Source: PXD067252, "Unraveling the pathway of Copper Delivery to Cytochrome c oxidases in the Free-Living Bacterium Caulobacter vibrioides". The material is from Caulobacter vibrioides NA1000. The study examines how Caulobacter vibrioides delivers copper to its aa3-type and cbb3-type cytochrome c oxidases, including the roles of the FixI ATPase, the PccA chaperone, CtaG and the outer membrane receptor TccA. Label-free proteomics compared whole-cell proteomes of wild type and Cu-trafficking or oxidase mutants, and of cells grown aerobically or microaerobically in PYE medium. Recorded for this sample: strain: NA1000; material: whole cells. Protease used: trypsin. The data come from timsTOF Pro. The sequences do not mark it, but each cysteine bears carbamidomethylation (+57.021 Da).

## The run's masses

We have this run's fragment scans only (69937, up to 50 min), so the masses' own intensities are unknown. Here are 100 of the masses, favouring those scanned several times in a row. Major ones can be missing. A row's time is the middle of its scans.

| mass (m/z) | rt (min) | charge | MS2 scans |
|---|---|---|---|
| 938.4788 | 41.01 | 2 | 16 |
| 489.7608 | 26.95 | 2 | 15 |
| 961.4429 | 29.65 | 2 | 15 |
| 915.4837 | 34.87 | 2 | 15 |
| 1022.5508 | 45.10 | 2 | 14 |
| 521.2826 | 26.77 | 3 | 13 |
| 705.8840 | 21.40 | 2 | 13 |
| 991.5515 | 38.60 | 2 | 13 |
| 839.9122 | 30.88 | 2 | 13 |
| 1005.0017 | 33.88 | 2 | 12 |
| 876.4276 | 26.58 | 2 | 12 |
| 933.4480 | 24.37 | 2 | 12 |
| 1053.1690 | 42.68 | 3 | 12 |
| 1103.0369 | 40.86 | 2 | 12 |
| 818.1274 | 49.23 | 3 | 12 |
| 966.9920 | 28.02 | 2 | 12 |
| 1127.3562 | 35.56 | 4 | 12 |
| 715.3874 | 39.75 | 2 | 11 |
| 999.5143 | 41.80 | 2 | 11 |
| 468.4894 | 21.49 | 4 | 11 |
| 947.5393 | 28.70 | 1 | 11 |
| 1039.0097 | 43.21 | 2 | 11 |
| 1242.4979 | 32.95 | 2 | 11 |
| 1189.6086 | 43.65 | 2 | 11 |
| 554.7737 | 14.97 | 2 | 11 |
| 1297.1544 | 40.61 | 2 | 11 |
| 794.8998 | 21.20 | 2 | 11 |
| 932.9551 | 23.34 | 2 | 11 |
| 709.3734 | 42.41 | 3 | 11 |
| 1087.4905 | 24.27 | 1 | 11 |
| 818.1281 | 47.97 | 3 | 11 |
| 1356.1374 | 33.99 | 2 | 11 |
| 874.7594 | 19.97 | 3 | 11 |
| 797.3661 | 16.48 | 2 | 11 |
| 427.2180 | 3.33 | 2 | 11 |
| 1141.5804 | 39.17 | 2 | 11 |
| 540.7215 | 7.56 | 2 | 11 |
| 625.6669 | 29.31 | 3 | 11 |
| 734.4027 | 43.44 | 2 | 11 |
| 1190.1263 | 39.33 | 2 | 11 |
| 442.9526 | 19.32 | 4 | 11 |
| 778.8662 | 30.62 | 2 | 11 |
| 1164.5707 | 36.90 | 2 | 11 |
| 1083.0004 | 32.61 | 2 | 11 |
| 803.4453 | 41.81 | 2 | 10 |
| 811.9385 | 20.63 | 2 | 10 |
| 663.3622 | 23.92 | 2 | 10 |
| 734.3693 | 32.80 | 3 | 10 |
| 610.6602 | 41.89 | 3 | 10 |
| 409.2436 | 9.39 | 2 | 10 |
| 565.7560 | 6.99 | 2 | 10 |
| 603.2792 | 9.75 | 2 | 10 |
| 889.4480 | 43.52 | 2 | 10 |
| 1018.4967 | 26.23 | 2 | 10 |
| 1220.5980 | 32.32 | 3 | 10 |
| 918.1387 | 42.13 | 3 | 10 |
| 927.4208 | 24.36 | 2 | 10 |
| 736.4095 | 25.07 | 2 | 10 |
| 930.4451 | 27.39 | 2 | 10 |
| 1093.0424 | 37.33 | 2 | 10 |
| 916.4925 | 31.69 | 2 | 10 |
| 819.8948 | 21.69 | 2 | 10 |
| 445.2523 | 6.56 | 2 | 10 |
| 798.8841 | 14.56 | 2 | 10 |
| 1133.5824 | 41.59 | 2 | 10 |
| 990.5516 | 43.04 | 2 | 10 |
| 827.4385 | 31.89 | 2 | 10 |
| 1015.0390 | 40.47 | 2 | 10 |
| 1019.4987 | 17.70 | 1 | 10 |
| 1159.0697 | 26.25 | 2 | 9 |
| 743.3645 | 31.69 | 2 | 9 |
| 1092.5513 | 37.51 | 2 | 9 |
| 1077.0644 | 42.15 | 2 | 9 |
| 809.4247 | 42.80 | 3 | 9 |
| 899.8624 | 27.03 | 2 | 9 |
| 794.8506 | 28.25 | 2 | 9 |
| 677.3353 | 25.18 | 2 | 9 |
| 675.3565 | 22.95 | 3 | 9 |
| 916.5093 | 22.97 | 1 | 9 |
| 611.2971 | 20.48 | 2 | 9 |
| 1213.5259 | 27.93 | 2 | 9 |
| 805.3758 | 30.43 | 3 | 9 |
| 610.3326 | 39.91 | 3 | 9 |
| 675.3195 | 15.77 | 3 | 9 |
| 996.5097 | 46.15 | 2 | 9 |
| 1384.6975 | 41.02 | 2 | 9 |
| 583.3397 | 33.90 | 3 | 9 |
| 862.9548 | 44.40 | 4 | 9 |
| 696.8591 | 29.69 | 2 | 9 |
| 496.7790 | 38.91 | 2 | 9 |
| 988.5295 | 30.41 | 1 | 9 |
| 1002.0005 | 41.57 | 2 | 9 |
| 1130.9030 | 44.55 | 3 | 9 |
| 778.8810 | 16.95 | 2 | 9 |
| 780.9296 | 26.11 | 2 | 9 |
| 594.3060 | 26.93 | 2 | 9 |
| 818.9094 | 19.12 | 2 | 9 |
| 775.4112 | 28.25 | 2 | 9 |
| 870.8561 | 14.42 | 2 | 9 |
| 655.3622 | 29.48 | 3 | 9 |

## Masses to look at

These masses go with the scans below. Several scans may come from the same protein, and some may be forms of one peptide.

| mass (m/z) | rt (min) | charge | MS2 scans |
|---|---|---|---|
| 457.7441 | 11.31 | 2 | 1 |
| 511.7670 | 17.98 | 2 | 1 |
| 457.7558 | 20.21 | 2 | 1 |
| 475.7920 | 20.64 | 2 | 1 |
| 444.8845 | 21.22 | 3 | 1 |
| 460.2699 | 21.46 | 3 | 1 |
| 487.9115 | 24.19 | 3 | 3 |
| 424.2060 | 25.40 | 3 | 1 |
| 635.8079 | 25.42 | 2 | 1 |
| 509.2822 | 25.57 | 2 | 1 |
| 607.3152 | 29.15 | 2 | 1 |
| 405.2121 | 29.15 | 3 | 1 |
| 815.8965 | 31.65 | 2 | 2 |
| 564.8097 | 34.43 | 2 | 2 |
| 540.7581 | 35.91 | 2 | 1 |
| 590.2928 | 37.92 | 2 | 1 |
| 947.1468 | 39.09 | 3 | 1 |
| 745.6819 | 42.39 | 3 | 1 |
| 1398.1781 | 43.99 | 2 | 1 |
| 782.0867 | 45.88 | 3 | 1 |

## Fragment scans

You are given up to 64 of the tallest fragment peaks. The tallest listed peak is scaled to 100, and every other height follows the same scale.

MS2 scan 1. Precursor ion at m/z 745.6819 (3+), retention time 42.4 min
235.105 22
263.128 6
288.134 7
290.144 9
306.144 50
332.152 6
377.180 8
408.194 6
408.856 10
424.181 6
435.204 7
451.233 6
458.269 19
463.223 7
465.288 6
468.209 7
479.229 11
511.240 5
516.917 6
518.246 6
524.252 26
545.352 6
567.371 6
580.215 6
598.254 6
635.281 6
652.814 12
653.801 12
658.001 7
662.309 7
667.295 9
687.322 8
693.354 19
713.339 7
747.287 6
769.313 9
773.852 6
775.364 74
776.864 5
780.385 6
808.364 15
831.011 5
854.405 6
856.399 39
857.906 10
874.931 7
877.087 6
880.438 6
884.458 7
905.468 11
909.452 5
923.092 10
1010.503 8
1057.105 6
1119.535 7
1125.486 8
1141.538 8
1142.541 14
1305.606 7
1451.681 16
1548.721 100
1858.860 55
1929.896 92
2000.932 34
Hits: {"SFAAFYPFYMTEHANPVSR": "99%"}
Protein: DUF962 domain-containing protein (CCNA_03266, A0A0H3CEF9)
Peak labels:
* 235.105 = b2
* 288.134 = b3-H2O
* 306.144 = b3
* 377.180 = b4
* 408.194 = int(FYP)
* 458.269 = y4
* 479.229 = int(AFYP)
* 524.252 = b5
* 652.814 = y11++
* 687.322 = b6
* 856.399 = y14++
* 909.452 = y8
* 1010.503 = y9
* 1141.538 = y10
* 1451.681 = y12
* 1548.721 = y13
* 1858.860 = y15
* 1929.896 = y16
* 2000.932 = y17

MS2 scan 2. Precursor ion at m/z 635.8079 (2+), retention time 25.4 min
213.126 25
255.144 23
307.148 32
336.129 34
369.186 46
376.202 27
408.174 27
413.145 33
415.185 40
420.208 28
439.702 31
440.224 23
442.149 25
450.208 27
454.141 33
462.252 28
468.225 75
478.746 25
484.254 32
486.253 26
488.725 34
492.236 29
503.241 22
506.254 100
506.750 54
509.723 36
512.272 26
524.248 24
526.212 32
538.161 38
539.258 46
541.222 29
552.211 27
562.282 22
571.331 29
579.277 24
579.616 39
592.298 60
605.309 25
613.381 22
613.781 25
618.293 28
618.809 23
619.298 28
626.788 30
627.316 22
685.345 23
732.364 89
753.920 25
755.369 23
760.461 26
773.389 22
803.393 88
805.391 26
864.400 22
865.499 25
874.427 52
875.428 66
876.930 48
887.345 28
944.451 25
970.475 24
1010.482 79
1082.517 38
Hits: {"STAHAAGWQWR": "99%"}
Protein: Tryptophan halogenase (CCNA_00828, A0A0H3C4P5)
Peak labels:
* 450.208 = b5-H2O
* 468.225 = b5
* 506.254 = y8++
* 539.258 = b6
* 592.298 = y10++
* 732.364 = y5
* 803.393 = y6
* 874.427 = y7
* 1082.517 = y9

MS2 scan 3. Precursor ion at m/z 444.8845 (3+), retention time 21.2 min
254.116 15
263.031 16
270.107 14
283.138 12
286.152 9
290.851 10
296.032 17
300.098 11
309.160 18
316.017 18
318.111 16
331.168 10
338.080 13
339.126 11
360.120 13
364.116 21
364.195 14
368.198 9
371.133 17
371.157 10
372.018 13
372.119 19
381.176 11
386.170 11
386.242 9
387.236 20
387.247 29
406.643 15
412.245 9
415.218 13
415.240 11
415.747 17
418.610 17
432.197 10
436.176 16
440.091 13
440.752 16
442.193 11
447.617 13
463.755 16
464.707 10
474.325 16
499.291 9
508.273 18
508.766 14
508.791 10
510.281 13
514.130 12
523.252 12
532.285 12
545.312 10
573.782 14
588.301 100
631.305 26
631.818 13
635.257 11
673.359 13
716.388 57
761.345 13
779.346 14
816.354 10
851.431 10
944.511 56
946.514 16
Hits: {"ADMADLKDSPAAK": "99%"}
Protein: Lysozyme inhibitor LprI-like N-terminal domain-containing protein (CCNA_03089, A0A0H3CBD6)
Peak labels:
* 300.098 = b3-H2O
* 318.111 = b3
* 371.133 = b4-H2O
* 371.157 = int(DSPA)
* 386.242 = y4
* 415.240 = y8++
* 463.755 = y9-H2O++
* 508.273 = y10++
* 588.301 = y6
* 631.305 = y12++
* 716.388 = y7
* 944.511 = y9

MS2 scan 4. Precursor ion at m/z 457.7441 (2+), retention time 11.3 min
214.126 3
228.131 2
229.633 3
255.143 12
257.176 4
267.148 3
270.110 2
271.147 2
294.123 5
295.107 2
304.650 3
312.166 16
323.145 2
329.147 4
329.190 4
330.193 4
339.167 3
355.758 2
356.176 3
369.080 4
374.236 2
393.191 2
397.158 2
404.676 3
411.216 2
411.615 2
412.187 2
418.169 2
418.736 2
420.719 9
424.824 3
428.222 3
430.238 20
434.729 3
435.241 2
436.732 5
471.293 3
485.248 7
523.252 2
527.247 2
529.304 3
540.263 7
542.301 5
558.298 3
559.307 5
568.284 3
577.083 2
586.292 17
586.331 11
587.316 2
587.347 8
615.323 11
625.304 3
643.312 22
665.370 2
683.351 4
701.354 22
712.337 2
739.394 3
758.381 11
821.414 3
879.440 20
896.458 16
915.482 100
Hits: {"GRDGVTGPR": "99%"}
Protein: 4-hydroxy-tetrahydrodipicolinate reductase (dapB, Q9A2L1)
Peak labels:
* 214.126 = b2
* 255.143 = y2-NH3
* 312.166 = y3-NH3
* 329.190 = y3
* 420.719 = y8-NH3++
* 428.222 = int(RDGV)
* 430.238 = y4
* 485.248 = b5
* 529.304 = y5
* 558.298 = a6
* 568.284 = b6-H2O
* 586.292 = b6
* 586.331 = y6
* 625.304 = b7-H2O
* 643.312 = b7
* 683.351 = y7-H2O
* 701.354 = y7

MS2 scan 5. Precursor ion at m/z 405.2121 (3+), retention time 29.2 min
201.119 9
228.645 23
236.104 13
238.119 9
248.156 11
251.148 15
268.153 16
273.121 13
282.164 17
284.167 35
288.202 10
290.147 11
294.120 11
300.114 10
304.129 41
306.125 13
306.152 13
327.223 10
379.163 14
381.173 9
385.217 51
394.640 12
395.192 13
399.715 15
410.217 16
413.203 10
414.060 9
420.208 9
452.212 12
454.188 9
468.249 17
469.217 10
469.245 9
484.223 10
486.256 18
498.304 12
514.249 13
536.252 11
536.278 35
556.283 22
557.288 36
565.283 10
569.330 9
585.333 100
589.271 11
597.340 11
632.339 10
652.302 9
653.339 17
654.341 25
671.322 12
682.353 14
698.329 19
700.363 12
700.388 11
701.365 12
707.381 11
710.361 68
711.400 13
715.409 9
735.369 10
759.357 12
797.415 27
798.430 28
Hits: {"TMAIPDSLTHK": "99%"}
Protein: Tryptophan halogenase (CCNA_00828, A0A0H3C4P5)
Peak labels:
* 284.167 = y2
* 304.129 = b3
* 385.217 = y3
* 413.203 = int(IPDS)
* 498.304 = y4
* 514.249 = int(PDSLT)
* 585.333 = y5
* 682.353 = y6-H2O
* 698.329 = b7-H2O
* 700.363 = y6
* 797.415 = y7

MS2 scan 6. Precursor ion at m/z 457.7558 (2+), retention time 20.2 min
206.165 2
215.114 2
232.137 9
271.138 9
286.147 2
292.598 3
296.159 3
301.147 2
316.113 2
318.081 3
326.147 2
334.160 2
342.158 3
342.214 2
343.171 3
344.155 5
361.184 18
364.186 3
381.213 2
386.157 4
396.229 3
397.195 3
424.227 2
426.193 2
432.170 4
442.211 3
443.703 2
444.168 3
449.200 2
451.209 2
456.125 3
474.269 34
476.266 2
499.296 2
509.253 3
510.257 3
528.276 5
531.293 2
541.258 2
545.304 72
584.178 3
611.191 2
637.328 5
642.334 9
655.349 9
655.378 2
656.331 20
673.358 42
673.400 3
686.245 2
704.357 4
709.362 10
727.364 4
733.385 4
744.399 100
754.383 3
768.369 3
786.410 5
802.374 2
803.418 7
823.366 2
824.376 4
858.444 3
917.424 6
Hits: {"AVAQALEGR": "99%"}
Protein: 4-hydroxy-tetrahydrodipicolinate reductase (dapB, Q9A2L1)
Peak labels:
* 215.114 = y2-NH3
* 232.137 = y2
* 271.138 = int(AQA)
* 343.171 = y3-H2O
* 344.155 = y3-NH3
* 361.184 = y3
* 364.186 = y7-NH3++
* 424.227 = b5-NH3
* 474.269 = y4
* 528.276 = y5-NH3
* 545.304 = y5
* 655.349 = y6-H2O
* 656.331 = y6-NH3
* 673.358 = y6
* 727.364 = y7-NH3
* 744.399 = y7

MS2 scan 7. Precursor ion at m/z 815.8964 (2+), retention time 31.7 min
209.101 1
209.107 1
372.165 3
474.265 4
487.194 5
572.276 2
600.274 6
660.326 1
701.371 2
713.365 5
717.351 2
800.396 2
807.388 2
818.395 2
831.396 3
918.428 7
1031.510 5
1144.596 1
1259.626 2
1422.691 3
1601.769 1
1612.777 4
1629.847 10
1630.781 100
Hits: {"HAYDLLSNGADAVER": "99%"}
Protein: Glutathione-regulated potassium-efflux system protein kefB (kefB, A0A0H3C409)
Peak labels:
* 209.101 = b2
* 372.165 = b3
* 474.265 = y4
* 487.194 = b4
* 572.276 = y5-NH3
* 600.274 = b5
* 660.326 = y6
* 713.365 = b6
* 717.351 = y7
* 800.396 = b7
* 807.388 = parent-NH3++
* 831.396 = y8
* 918.428 = y9
* 1031.510 = y10
* 1144.596 = y11
* 1259.626 = y12
* 1422.691 = y13
* 1630.781 = parent

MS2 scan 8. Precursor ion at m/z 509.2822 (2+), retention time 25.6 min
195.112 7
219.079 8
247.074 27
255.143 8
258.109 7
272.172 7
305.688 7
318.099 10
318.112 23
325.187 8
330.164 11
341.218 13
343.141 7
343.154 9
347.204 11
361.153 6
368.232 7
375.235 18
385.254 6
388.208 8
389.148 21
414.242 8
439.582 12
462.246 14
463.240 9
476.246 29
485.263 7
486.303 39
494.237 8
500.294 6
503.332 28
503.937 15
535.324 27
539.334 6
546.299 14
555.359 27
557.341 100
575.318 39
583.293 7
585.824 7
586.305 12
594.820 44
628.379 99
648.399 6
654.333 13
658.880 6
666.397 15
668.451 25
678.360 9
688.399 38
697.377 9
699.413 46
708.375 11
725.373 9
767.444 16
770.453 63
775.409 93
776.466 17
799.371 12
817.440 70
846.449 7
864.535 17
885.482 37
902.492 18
Hits: {"TVELVETAR": "90%"}
Protein: Glutathione-regulated potassium-efflux system protein kefB (kefB, A0A0H3C409)
Peak labels:
* 330.164 = b3
* 347.204 = y3
* 476.246 = y4
* 575.318 = y5
* 688.399 = y6
* 817.440 = y7
Looks chimeric with: MDAAAATLPR, 2+, precursor 508.76. Ions: b2 247.074, y2 272.172, b3 318.112, y3 385.254, b4 389.148, y4 486.303, y5 557.341, y6 628.379, y7 699.413, y8 770.453, y9 885.482

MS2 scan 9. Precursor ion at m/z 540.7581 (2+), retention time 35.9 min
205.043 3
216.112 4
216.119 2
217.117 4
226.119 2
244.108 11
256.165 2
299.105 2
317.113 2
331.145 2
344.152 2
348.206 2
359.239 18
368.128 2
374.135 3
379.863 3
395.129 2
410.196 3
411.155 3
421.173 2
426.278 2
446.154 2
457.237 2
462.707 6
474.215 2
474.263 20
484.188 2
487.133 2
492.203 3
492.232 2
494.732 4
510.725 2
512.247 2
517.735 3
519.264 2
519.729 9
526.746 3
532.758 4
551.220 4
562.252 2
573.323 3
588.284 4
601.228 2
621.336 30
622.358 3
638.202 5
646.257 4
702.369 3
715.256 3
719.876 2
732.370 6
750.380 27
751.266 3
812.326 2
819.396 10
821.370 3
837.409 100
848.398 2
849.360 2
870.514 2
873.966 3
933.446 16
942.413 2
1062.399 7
Hits: {"GWSEFDAIR": "99%"}
Protein: Long-chain fatty acid transport protein (CCNA_02179, A0A0H3CA13)
Peak labels:
* 216.112 = a2
* 244.108 = b2
* 331.145 = b3
* 359.239 = y3
* 410.196 = y7-H2O++
* 457.237 = y4-NH3
* 474.263 = y4
* 512.247 = y8++
* 621.336 = y5
* 732.370 = y6-H2O
* 750.380 = y6
* 819.396 = y7-H2O
* 837.409 = y7

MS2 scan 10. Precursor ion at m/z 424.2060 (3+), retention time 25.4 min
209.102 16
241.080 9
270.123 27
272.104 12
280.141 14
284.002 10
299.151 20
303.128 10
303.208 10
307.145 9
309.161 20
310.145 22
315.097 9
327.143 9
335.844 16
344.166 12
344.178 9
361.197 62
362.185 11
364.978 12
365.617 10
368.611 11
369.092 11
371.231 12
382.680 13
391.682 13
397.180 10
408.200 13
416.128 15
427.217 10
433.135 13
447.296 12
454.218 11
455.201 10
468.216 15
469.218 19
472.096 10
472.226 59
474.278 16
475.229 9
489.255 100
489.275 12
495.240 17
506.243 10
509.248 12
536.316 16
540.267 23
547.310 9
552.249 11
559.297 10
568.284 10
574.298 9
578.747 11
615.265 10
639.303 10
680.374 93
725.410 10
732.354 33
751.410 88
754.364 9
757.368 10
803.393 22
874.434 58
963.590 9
The same neutral mass as scan 2, at another charge and at about the same time. Recurring here: that scan's b5, y5, y6, y7 and y8++.
Hits: {"STAHAAGWQWR": "99%"}
Protein: Tryptophan halogenase (CCNA_00828, A0A0H3C4P5)
Peak labels:
* 280.141 = int(AHA)
* 344.166 = y2-NH3
* 361.197 = y2
* 382.680 = b8-H2O++
* 391.682 = b8++
* 397.180 = b4
* 468.216 = b5
* 472.226 = y3-NH3
* 489.255 = y3
* 506.243 = y8++
* 732.354 = y5
* 803.393 = y6
* 874.434 = y7

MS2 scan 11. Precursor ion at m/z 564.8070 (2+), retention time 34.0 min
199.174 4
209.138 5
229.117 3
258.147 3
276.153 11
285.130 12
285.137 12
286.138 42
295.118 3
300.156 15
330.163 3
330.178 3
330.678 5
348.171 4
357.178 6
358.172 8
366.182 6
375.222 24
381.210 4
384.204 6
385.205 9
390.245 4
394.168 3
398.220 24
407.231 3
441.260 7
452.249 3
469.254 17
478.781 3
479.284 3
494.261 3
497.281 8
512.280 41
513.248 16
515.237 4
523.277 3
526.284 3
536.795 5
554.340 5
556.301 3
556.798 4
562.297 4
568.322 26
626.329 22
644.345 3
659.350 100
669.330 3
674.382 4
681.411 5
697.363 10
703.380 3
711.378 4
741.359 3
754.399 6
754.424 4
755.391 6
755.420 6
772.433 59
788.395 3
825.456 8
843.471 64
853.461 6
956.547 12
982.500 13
Hits: {"GDLAIFHVEK": "99%"}
Protein: DNA replication and repair protein RecF (recF, B8GXP9)
Peak labels:
* 229.117 = int(DL)
* 258.147 = a3
* 276.153 = y2
* 286.138 = b3
* 300.156 = int(DLA)
* 330.178 = y5++
* 357.178 = b4
* 375.222 = y3
* 384.204 = int(FHV)
* 398.220 = int(IFH)
* 452.249 = b5-H2O
* 469.254 = int(AIFH)
* 478.781 = y8++
* 479.284 = y8++ isotope
* 512.280 = y4
* 513.248 = int(FHVE)
* 556.301 = parent-NH3++
* 556.798 = parent-NH3++ isotope
* 659.350 = y5
* 754.399 = b7
* 754.424 = y6-H2O
* 755.420 = y6-NH3
* 772.433 = y6
* 825.456 = y7-H2O
* 843.471 = y7
* 853.461 = b8
* 956.547 = y8
* 982.500 = b9

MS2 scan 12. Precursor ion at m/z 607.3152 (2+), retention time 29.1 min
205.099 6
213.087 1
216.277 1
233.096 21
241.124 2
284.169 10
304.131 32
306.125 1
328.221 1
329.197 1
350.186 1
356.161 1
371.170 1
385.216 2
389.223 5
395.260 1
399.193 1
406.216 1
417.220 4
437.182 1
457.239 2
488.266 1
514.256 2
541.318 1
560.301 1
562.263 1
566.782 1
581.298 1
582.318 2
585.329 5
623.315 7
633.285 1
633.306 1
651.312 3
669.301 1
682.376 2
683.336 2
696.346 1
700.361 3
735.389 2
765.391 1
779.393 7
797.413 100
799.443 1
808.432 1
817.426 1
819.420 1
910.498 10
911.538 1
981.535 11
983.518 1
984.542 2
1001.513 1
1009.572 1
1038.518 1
The same neutral mass as scan 5, in a different charge state and at about the same time. Recurring here: that scan's b3, y2, y3, y5, y6 and y7.
Hits: {"TMAIPDSLTHK": "99%"}
Protein: Tryptophan halogenase (CCNA_00828, A0A0H3C4P5)
Peak labels:
* 205.099 = a2
* 213.087 = int(PD)
* 233.096 = b2
* 284.169 = y2
* 304.131 = b3
* 385.216 = y3
* 389.223 = a4
* 417.220 = b4
* 585.329 = y5
* 651.312 = int(PDSLTH)
* 683.336 = y6-NH3
* 700.361 = y6
* 779.393 = y7-H2O
* 797.413 = y7
* 910.498 = y8
* 981.535 = y9

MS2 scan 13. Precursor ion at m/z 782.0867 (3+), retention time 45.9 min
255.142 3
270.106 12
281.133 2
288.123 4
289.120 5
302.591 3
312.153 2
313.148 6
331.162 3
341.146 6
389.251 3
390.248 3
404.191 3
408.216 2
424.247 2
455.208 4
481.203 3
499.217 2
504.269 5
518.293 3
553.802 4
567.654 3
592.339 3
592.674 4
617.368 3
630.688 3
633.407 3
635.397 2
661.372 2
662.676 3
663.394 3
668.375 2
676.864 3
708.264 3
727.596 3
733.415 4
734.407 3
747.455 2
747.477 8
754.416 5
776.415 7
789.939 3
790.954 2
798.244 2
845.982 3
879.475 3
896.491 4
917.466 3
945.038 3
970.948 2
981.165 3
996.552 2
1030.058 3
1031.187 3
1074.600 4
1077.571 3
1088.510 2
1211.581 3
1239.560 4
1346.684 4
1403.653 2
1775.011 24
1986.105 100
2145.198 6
Hits: {"AESAPNPVILLDEVAAHLDLTR": "99%"}
Protein: DNA replication and repair protein RecF (recF, B8GXP9)
Peak labels:
* 270.106 = b3-H2O
* 288.123 = b3
* 341.146 = b4-H2O
* 389.251 = y3
* 504.269 = y4
* 553.802 = y10-H2O++
* 617.368 = y5
* 676.864 = y12++
* 733.415 = y13++
* 754.416 = y6
* 776.415 = parent-NH3+++
* 789.939 = y14++
* 879.475 = y8-NH3
* 896.491 = y8
* 945.038 = y17++
* 1775.011 = y16
* 1986.105 = y18

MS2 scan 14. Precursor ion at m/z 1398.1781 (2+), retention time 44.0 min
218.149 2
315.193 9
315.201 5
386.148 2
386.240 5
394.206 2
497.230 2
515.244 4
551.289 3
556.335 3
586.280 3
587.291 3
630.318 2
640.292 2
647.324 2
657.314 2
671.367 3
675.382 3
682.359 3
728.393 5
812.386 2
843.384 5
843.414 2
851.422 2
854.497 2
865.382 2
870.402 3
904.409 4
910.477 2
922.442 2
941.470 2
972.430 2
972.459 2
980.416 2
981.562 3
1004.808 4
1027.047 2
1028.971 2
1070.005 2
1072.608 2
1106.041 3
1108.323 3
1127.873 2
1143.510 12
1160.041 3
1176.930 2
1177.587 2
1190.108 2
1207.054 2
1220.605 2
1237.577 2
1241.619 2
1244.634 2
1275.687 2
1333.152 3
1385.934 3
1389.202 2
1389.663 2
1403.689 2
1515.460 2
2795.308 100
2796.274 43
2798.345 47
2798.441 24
Hits: {"NAESLAAWGAGDPVSFAYPYGDVAAPAK": "90%"}
Protein: Chitooligosaccharide deacetylase (hfsH, A0A0H3C9Z1)
Peak labels:
* 218.149 = y2
* 315.201 = y3
* 386.240 = y4
* 497.230 = b5-H2O
* 515.244 = b5
* 556.335 = y6
* 586.280 = b6
* 640.292 = b7-NH3
* 657.314 = b7
* 671.367 = y7
* 728.393 = y8
* 1070.005 = y21++
* 1143.510 = b12
* 1389.663 = parent-NH3++
* 2795.308 = parent

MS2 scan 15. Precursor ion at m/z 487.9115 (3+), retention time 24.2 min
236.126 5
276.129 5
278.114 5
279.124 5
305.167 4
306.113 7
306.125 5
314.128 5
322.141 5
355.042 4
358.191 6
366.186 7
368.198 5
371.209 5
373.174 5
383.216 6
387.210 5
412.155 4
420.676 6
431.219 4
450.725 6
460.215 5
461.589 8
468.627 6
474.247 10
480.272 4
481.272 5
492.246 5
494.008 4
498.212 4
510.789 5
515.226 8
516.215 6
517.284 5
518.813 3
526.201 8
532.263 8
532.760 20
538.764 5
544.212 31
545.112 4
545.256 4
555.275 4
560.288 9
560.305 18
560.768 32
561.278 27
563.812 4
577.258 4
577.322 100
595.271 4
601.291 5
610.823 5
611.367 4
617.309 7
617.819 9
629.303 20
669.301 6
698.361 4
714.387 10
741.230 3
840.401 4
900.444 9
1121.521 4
Hits: {"DLIGYGEHPPHAR": "99%"}
Protein: Chitooligosaccharide deacetylase (CCNA_02688, A0A0H3CB99)
Peak labels:
* 278.114 = int(GYG)
* 366.186 = y3-NH3
* 383.216 = y3
* 450.725 = y8++
* 480.272 = y4
* 532.263 = y9++
* 560.288 = y5-NH3
* 560.768 = y10++
* 577.322 = y5
* 601.291 = b6-H2O
* 617.309 = y11++
* 714.387 = y6
* 900.444 = y8

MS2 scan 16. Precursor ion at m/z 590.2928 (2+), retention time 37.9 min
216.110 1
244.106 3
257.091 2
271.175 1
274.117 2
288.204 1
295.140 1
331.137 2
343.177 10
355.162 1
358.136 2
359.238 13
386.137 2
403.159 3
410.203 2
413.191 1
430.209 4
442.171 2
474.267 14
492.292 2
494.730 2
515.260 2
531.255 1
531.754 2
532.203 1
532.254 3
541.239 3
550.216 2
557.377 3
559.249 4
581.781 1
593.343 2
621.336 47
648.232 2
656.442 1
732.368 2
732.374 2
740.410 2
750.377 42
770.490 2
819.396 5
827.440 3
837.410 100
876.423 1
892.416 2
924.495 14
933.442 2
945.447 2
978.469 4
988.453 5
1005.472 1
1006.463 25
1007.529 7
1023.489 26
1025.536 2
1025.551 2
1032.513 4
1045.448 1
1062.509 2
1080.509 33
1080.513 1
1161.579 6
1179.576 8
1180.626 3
Relative to scan 9, this peptide measures about 99.07 Da heavier. Shared peaks include scan 9's y3, y4, y5, y6 and y7. Shifted by that mass: that scan's b2 to 343.177 (b3 here), b3 to 430.209 (b4 here).
Hits: {"VGWSEFDAIR": "99%"}
Protein: Long-chain fatty acid transport protein (CCNA_02179, A0A0H3CA13)
Peak labels:
* 244.106 = int(GW)
* 271.175 = y2-NH3
* 274.117 = int(WS)
* 288.204 = y2
* 343.177 = b3
* 359.238 = y3
* 403.159 = int(WSE)
* 410.203 = y7-H2O++
* 430.209 = b4
* 474.267 = y4
* 531.255 = a5
* 531.754 = y9-H2O++
* 541.239 = b5-H2O
* 559.249 = b5
* 581.781 = parent-NH3++
* 621.336 = y5
* 732.368 = y6-H2O
* 750.377 = y6
* 819.396 = y7-H2O
* 837.410 = y7
* 1005.472 = b9
* 1006.463 = y8-NH3
* 1023.489 = y8
* 1062.509 = y9-H2O
* 1080.509 = y9
* 1179.576 = parent
Looks chimeric with: GPTPSFTGFIR, 2+, precursor 590.31. Ions: y4 492.292, y5 593.343, y6 740.410, y7 827.440, b9 892.416, y8 924.495, y9 1025.536

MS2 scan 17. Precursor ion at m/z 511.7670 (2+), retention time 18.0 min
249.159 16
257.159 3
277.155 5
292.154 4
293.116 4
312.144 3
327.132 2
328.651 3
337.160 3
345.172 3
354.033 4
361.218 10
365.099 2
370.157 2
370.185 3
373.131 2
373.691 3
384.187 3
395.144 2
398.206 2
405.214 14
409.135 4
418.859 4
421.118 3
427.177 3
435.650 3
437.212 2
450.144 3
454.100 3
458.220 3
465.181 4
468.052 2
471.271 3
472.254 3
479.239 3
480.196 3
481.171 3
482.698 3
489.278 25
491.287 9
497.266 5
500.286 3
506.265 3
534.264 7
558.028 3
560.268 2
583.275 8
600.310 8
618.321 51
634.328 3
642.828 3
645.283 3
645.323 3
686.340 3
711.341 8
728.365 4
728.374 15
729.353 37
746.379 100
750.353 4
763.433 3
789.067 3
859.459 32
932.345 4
Hits: {"YLQEQSVR": "99%"}
Protein: Long-chain fatty acid transport protein (CCNA_02179, A0A0H3CA13)
Peak labels:
* 249.159 = a2
* 257.159 = y2-NH3
* 277.155 = b2
* 361.218 = y3
* 373.691 = y6++
* 405.214 = b3
* 471.271 = y4-H2O
* 472.254 = y4-NH3
* 489.278 = y4
* 600.310 = y5-H2O
* 618.321 = y5
* 645.283 = b5-NH3
* 728.365 = y6-H2O
* 729.353 = y6-NH3
* 746.379 = y6
* 859.459 = y7

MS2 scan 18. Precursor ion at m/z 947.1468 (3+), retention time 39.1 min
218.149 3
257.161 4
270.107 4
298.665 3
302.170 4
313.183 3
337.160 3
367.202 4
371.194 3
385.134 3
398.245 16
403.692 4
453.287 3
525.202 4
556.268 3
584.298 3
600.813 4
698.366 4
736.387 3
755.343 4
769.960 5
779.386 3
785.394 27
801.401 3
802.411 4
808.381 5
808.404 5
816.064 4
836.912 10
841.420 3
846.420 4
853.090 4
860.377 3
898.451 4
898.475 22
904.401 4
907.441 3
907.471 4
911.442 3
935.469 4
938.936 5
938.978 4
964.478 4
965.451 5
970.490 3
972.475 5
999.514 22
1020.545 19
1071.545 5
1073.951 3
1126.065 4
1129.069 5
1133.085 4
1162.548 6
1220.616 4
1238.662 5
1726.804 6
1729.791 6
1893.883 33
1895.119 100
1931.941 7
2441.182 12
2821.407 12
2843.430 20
Hits: {"GGGIIGEHSVIFAGESESLTLSHSAIDR": "90%"}
Protein: 4-hydroxy-tetrahydrodipicolinate reductase (dapB, Q9A2L1)
Peak labels:
* 302.170 = int(SLT)
* 398.245 = b5
* 584.298 = b7
* 698.366 = y6
* 785.394 = y7
* 801.401 = y15++
* 808.404 = b9
* 836.912 = y16++
* 898.475 = y8
* 907.471 = b10
* 999.514 = y9
* 1020.545 = b11
* 1071.545 = b22++
* 1238.662 = b13

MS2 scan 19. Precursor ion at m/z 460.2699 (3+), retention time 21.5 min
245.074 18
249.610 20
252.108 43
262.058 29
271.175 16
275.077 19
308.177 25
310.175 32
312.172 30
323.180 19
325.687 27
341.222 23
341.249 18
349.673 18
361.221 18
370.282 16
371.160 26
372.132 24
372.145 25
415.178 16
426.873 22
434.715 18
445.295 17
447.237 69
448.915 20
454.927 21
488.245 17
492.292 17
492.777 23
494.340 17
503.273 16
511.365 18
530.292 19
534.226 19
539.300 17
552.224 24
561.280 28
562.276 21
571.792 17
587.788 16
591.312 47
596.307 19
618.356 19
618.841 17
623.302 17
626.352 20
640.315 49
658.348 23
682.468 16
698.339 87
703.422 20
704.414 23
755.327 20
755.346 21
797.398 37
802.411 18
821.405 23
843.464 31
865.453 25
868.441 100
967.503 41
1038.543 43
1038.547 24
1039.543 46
Hits: {"KVLAVAVHNHYK": "99%"}
Protein: ATP-dependent Clp protease ATP-binding subunit ClpX (clpX, B8GX14)
Peak labels:
* 310.175 = y2
* 341.249 = b3
* 349.673 = y5++
* 447.237 = y3
* 494.340 = b5-NH3
* 511.365 = b5
* 561.280 = y4
* 698.339 = y5
* 797.398 = y6
* 868.441 = y7
* 967.503 = y8
* 1038.547 = y9

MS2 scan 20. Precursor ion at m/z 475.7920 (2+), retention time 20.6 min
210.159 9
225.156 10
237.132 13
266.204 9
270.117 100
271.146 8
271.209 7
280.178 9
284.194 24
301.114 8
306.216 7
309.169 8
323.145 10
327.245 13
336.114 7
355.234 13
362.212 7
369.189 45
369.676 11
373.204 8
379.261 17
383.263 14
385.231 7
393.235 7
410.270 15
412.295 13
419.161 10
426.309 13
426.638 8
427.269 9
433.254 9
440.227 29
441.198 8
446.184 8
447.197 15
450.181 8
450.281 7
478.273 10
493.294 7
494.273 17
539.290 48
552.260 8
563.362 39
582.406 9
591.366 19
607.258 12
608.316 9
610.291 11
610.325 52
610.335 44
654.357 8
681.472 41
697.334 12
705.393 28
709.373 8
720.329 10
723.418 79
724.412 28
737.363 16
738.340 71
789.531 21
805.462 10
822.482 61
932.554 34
Against scan 19, this peptide measures about 428.22 Da lighter. Shifted by that mass: that scan's y5 to 270.117 (y2 here), y6 to 369.189 (y3 here), y7 to 440.227 (y4 here), y8 to 539.290 (y5 here), y9 to 610.335 (y6 here).
Hits: {"KVLAVAVHN": "99%"}
Protein: ATP-dependent Clp protease ATP-binding subunit ClpX (clpX, B8GX14)
Peak labels:
* 210.159 = b2-H2O
* 270.117 = y2
* 355.234 = int(LAVA)
* 362.212 = y7++
* 369.189 = y3
* 412.295 = b4
* 440.227 = y4
* 539.290 = y5
* 582.406 = b6
* 610.335 = y6
* 681.472 = b7
* 723.418 = y7
* 805.462 = y8-NH3
* 822.482 = y8

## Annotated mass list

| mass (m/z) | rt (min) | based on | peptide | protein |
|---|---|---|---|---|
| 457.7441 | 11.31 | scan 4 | GRDGVTGPR | dapB |
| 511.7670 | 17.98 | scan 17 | YLQEQSVR | Long-chain fatty acid transport protein (A0A0H3CA13) |
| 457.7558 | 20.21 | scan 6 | AVAQALEGR | dapB |
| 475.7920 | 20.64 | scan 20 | KVLAVAVHN | clpX |
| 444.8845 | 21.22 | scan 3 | ADMADLKDSPAAK | Lysozyme inhibitor LprI-like N-terminal domain-containing protein (A0A0H3CBD6) |
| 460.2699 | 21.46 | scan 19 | KVLAVAVHNHYK | clpX |
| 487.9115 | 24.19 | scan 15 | DLIGYGEHPPHAR | Chitooligosaccharide deacetylase (A0A0H3CB99) |
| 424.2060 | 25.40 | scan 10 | STAHAAGWQWR | Tryptophan halogenase (A0A0H3C4P5) |
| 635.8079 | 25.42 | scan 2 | STAHAAGWQWR | Tryptophan halogenase (A0A0H3C4P5) |
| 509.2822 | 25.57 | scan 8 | TVELVETAR | kefB |
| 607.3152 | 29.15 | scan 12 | TMAIPDSLTHK | Tryptophan halogenase (A0A0H3C4P5) |
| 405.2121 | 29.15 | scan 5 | TMAIPDSLTHK | Tryptophan halogenase (A0A0H3C4P5) |
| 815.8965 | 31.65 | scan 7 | HAYDLLSNGADAVER | kefB |
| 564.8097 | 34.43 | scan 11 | GDLAIFHVEK | recF |
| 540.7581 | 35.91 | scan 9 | GWSEFDAIR | Long-chain fatty acid transport protein (A0A0H3CA13) |
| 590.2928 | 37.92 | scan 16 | VGWSEFDAIR | Long-chain fatty acid transport protein (A0A0H3CA13) |
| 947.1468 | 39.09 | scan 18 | GGGIIGEHSVIFAGESESLTLSHSAIDR | dapB |
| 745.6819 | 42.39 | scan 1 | SFAAFYPFYMTEHANPVSR | DUF962 domain-containing protein (A0A0H3CEF9) |
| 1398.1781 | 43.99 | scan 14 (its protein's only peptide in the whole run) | NAESLAAWGAGDPVSFAYPYGDVAAPAK | hfsH (rests on one peptide) |
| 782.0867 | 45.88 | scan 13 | AESAPNPVILLDEVAAHLDLTR | recF |

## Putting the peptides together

- Scans 2, 5, 10 and 12: 2 peptides of Tryptophan halogenase (CCNA_00828, A0A0H3C4P5). These scans cover residues 263-273 and 410-420 of its 504 residues.
- Scans 4, 6 and 18: 3 peptides of 4-hydroxy-tetrahydrodipicolinate reductase (dapB, Q9A2L1). These scans cover residues 19-27, 178-186 and 198-225 of its 257 residues.
- Scans 7 and 8: 2 peptides of Glutathione-regulated potassium-efflux system protein kefB (kefB, A0A0H3C409). These scans cover residues 492-500 and 517-531 of its 633 residues.
- Scans 9, 16 and 17: 3 peptides of Long-chain fatty acid transport protein (CCNA_02179, A0A0H3CA13). These scans cover residues 29-36 and 300-309 of its 432 residues.
- Scans 11 and 13: 2 peptides of DNA replication and repair protein RecF (recF, B8GXP9). These scans cover residues 279-288 and 318-339 of its 387 residues.
- Scans 19 and 20: 2 peptides of ATP-dependent Clp protease ATP-binding subunit ClpX (clpX, B8GX14). These scans cover residues 85-96 of its 420 residues.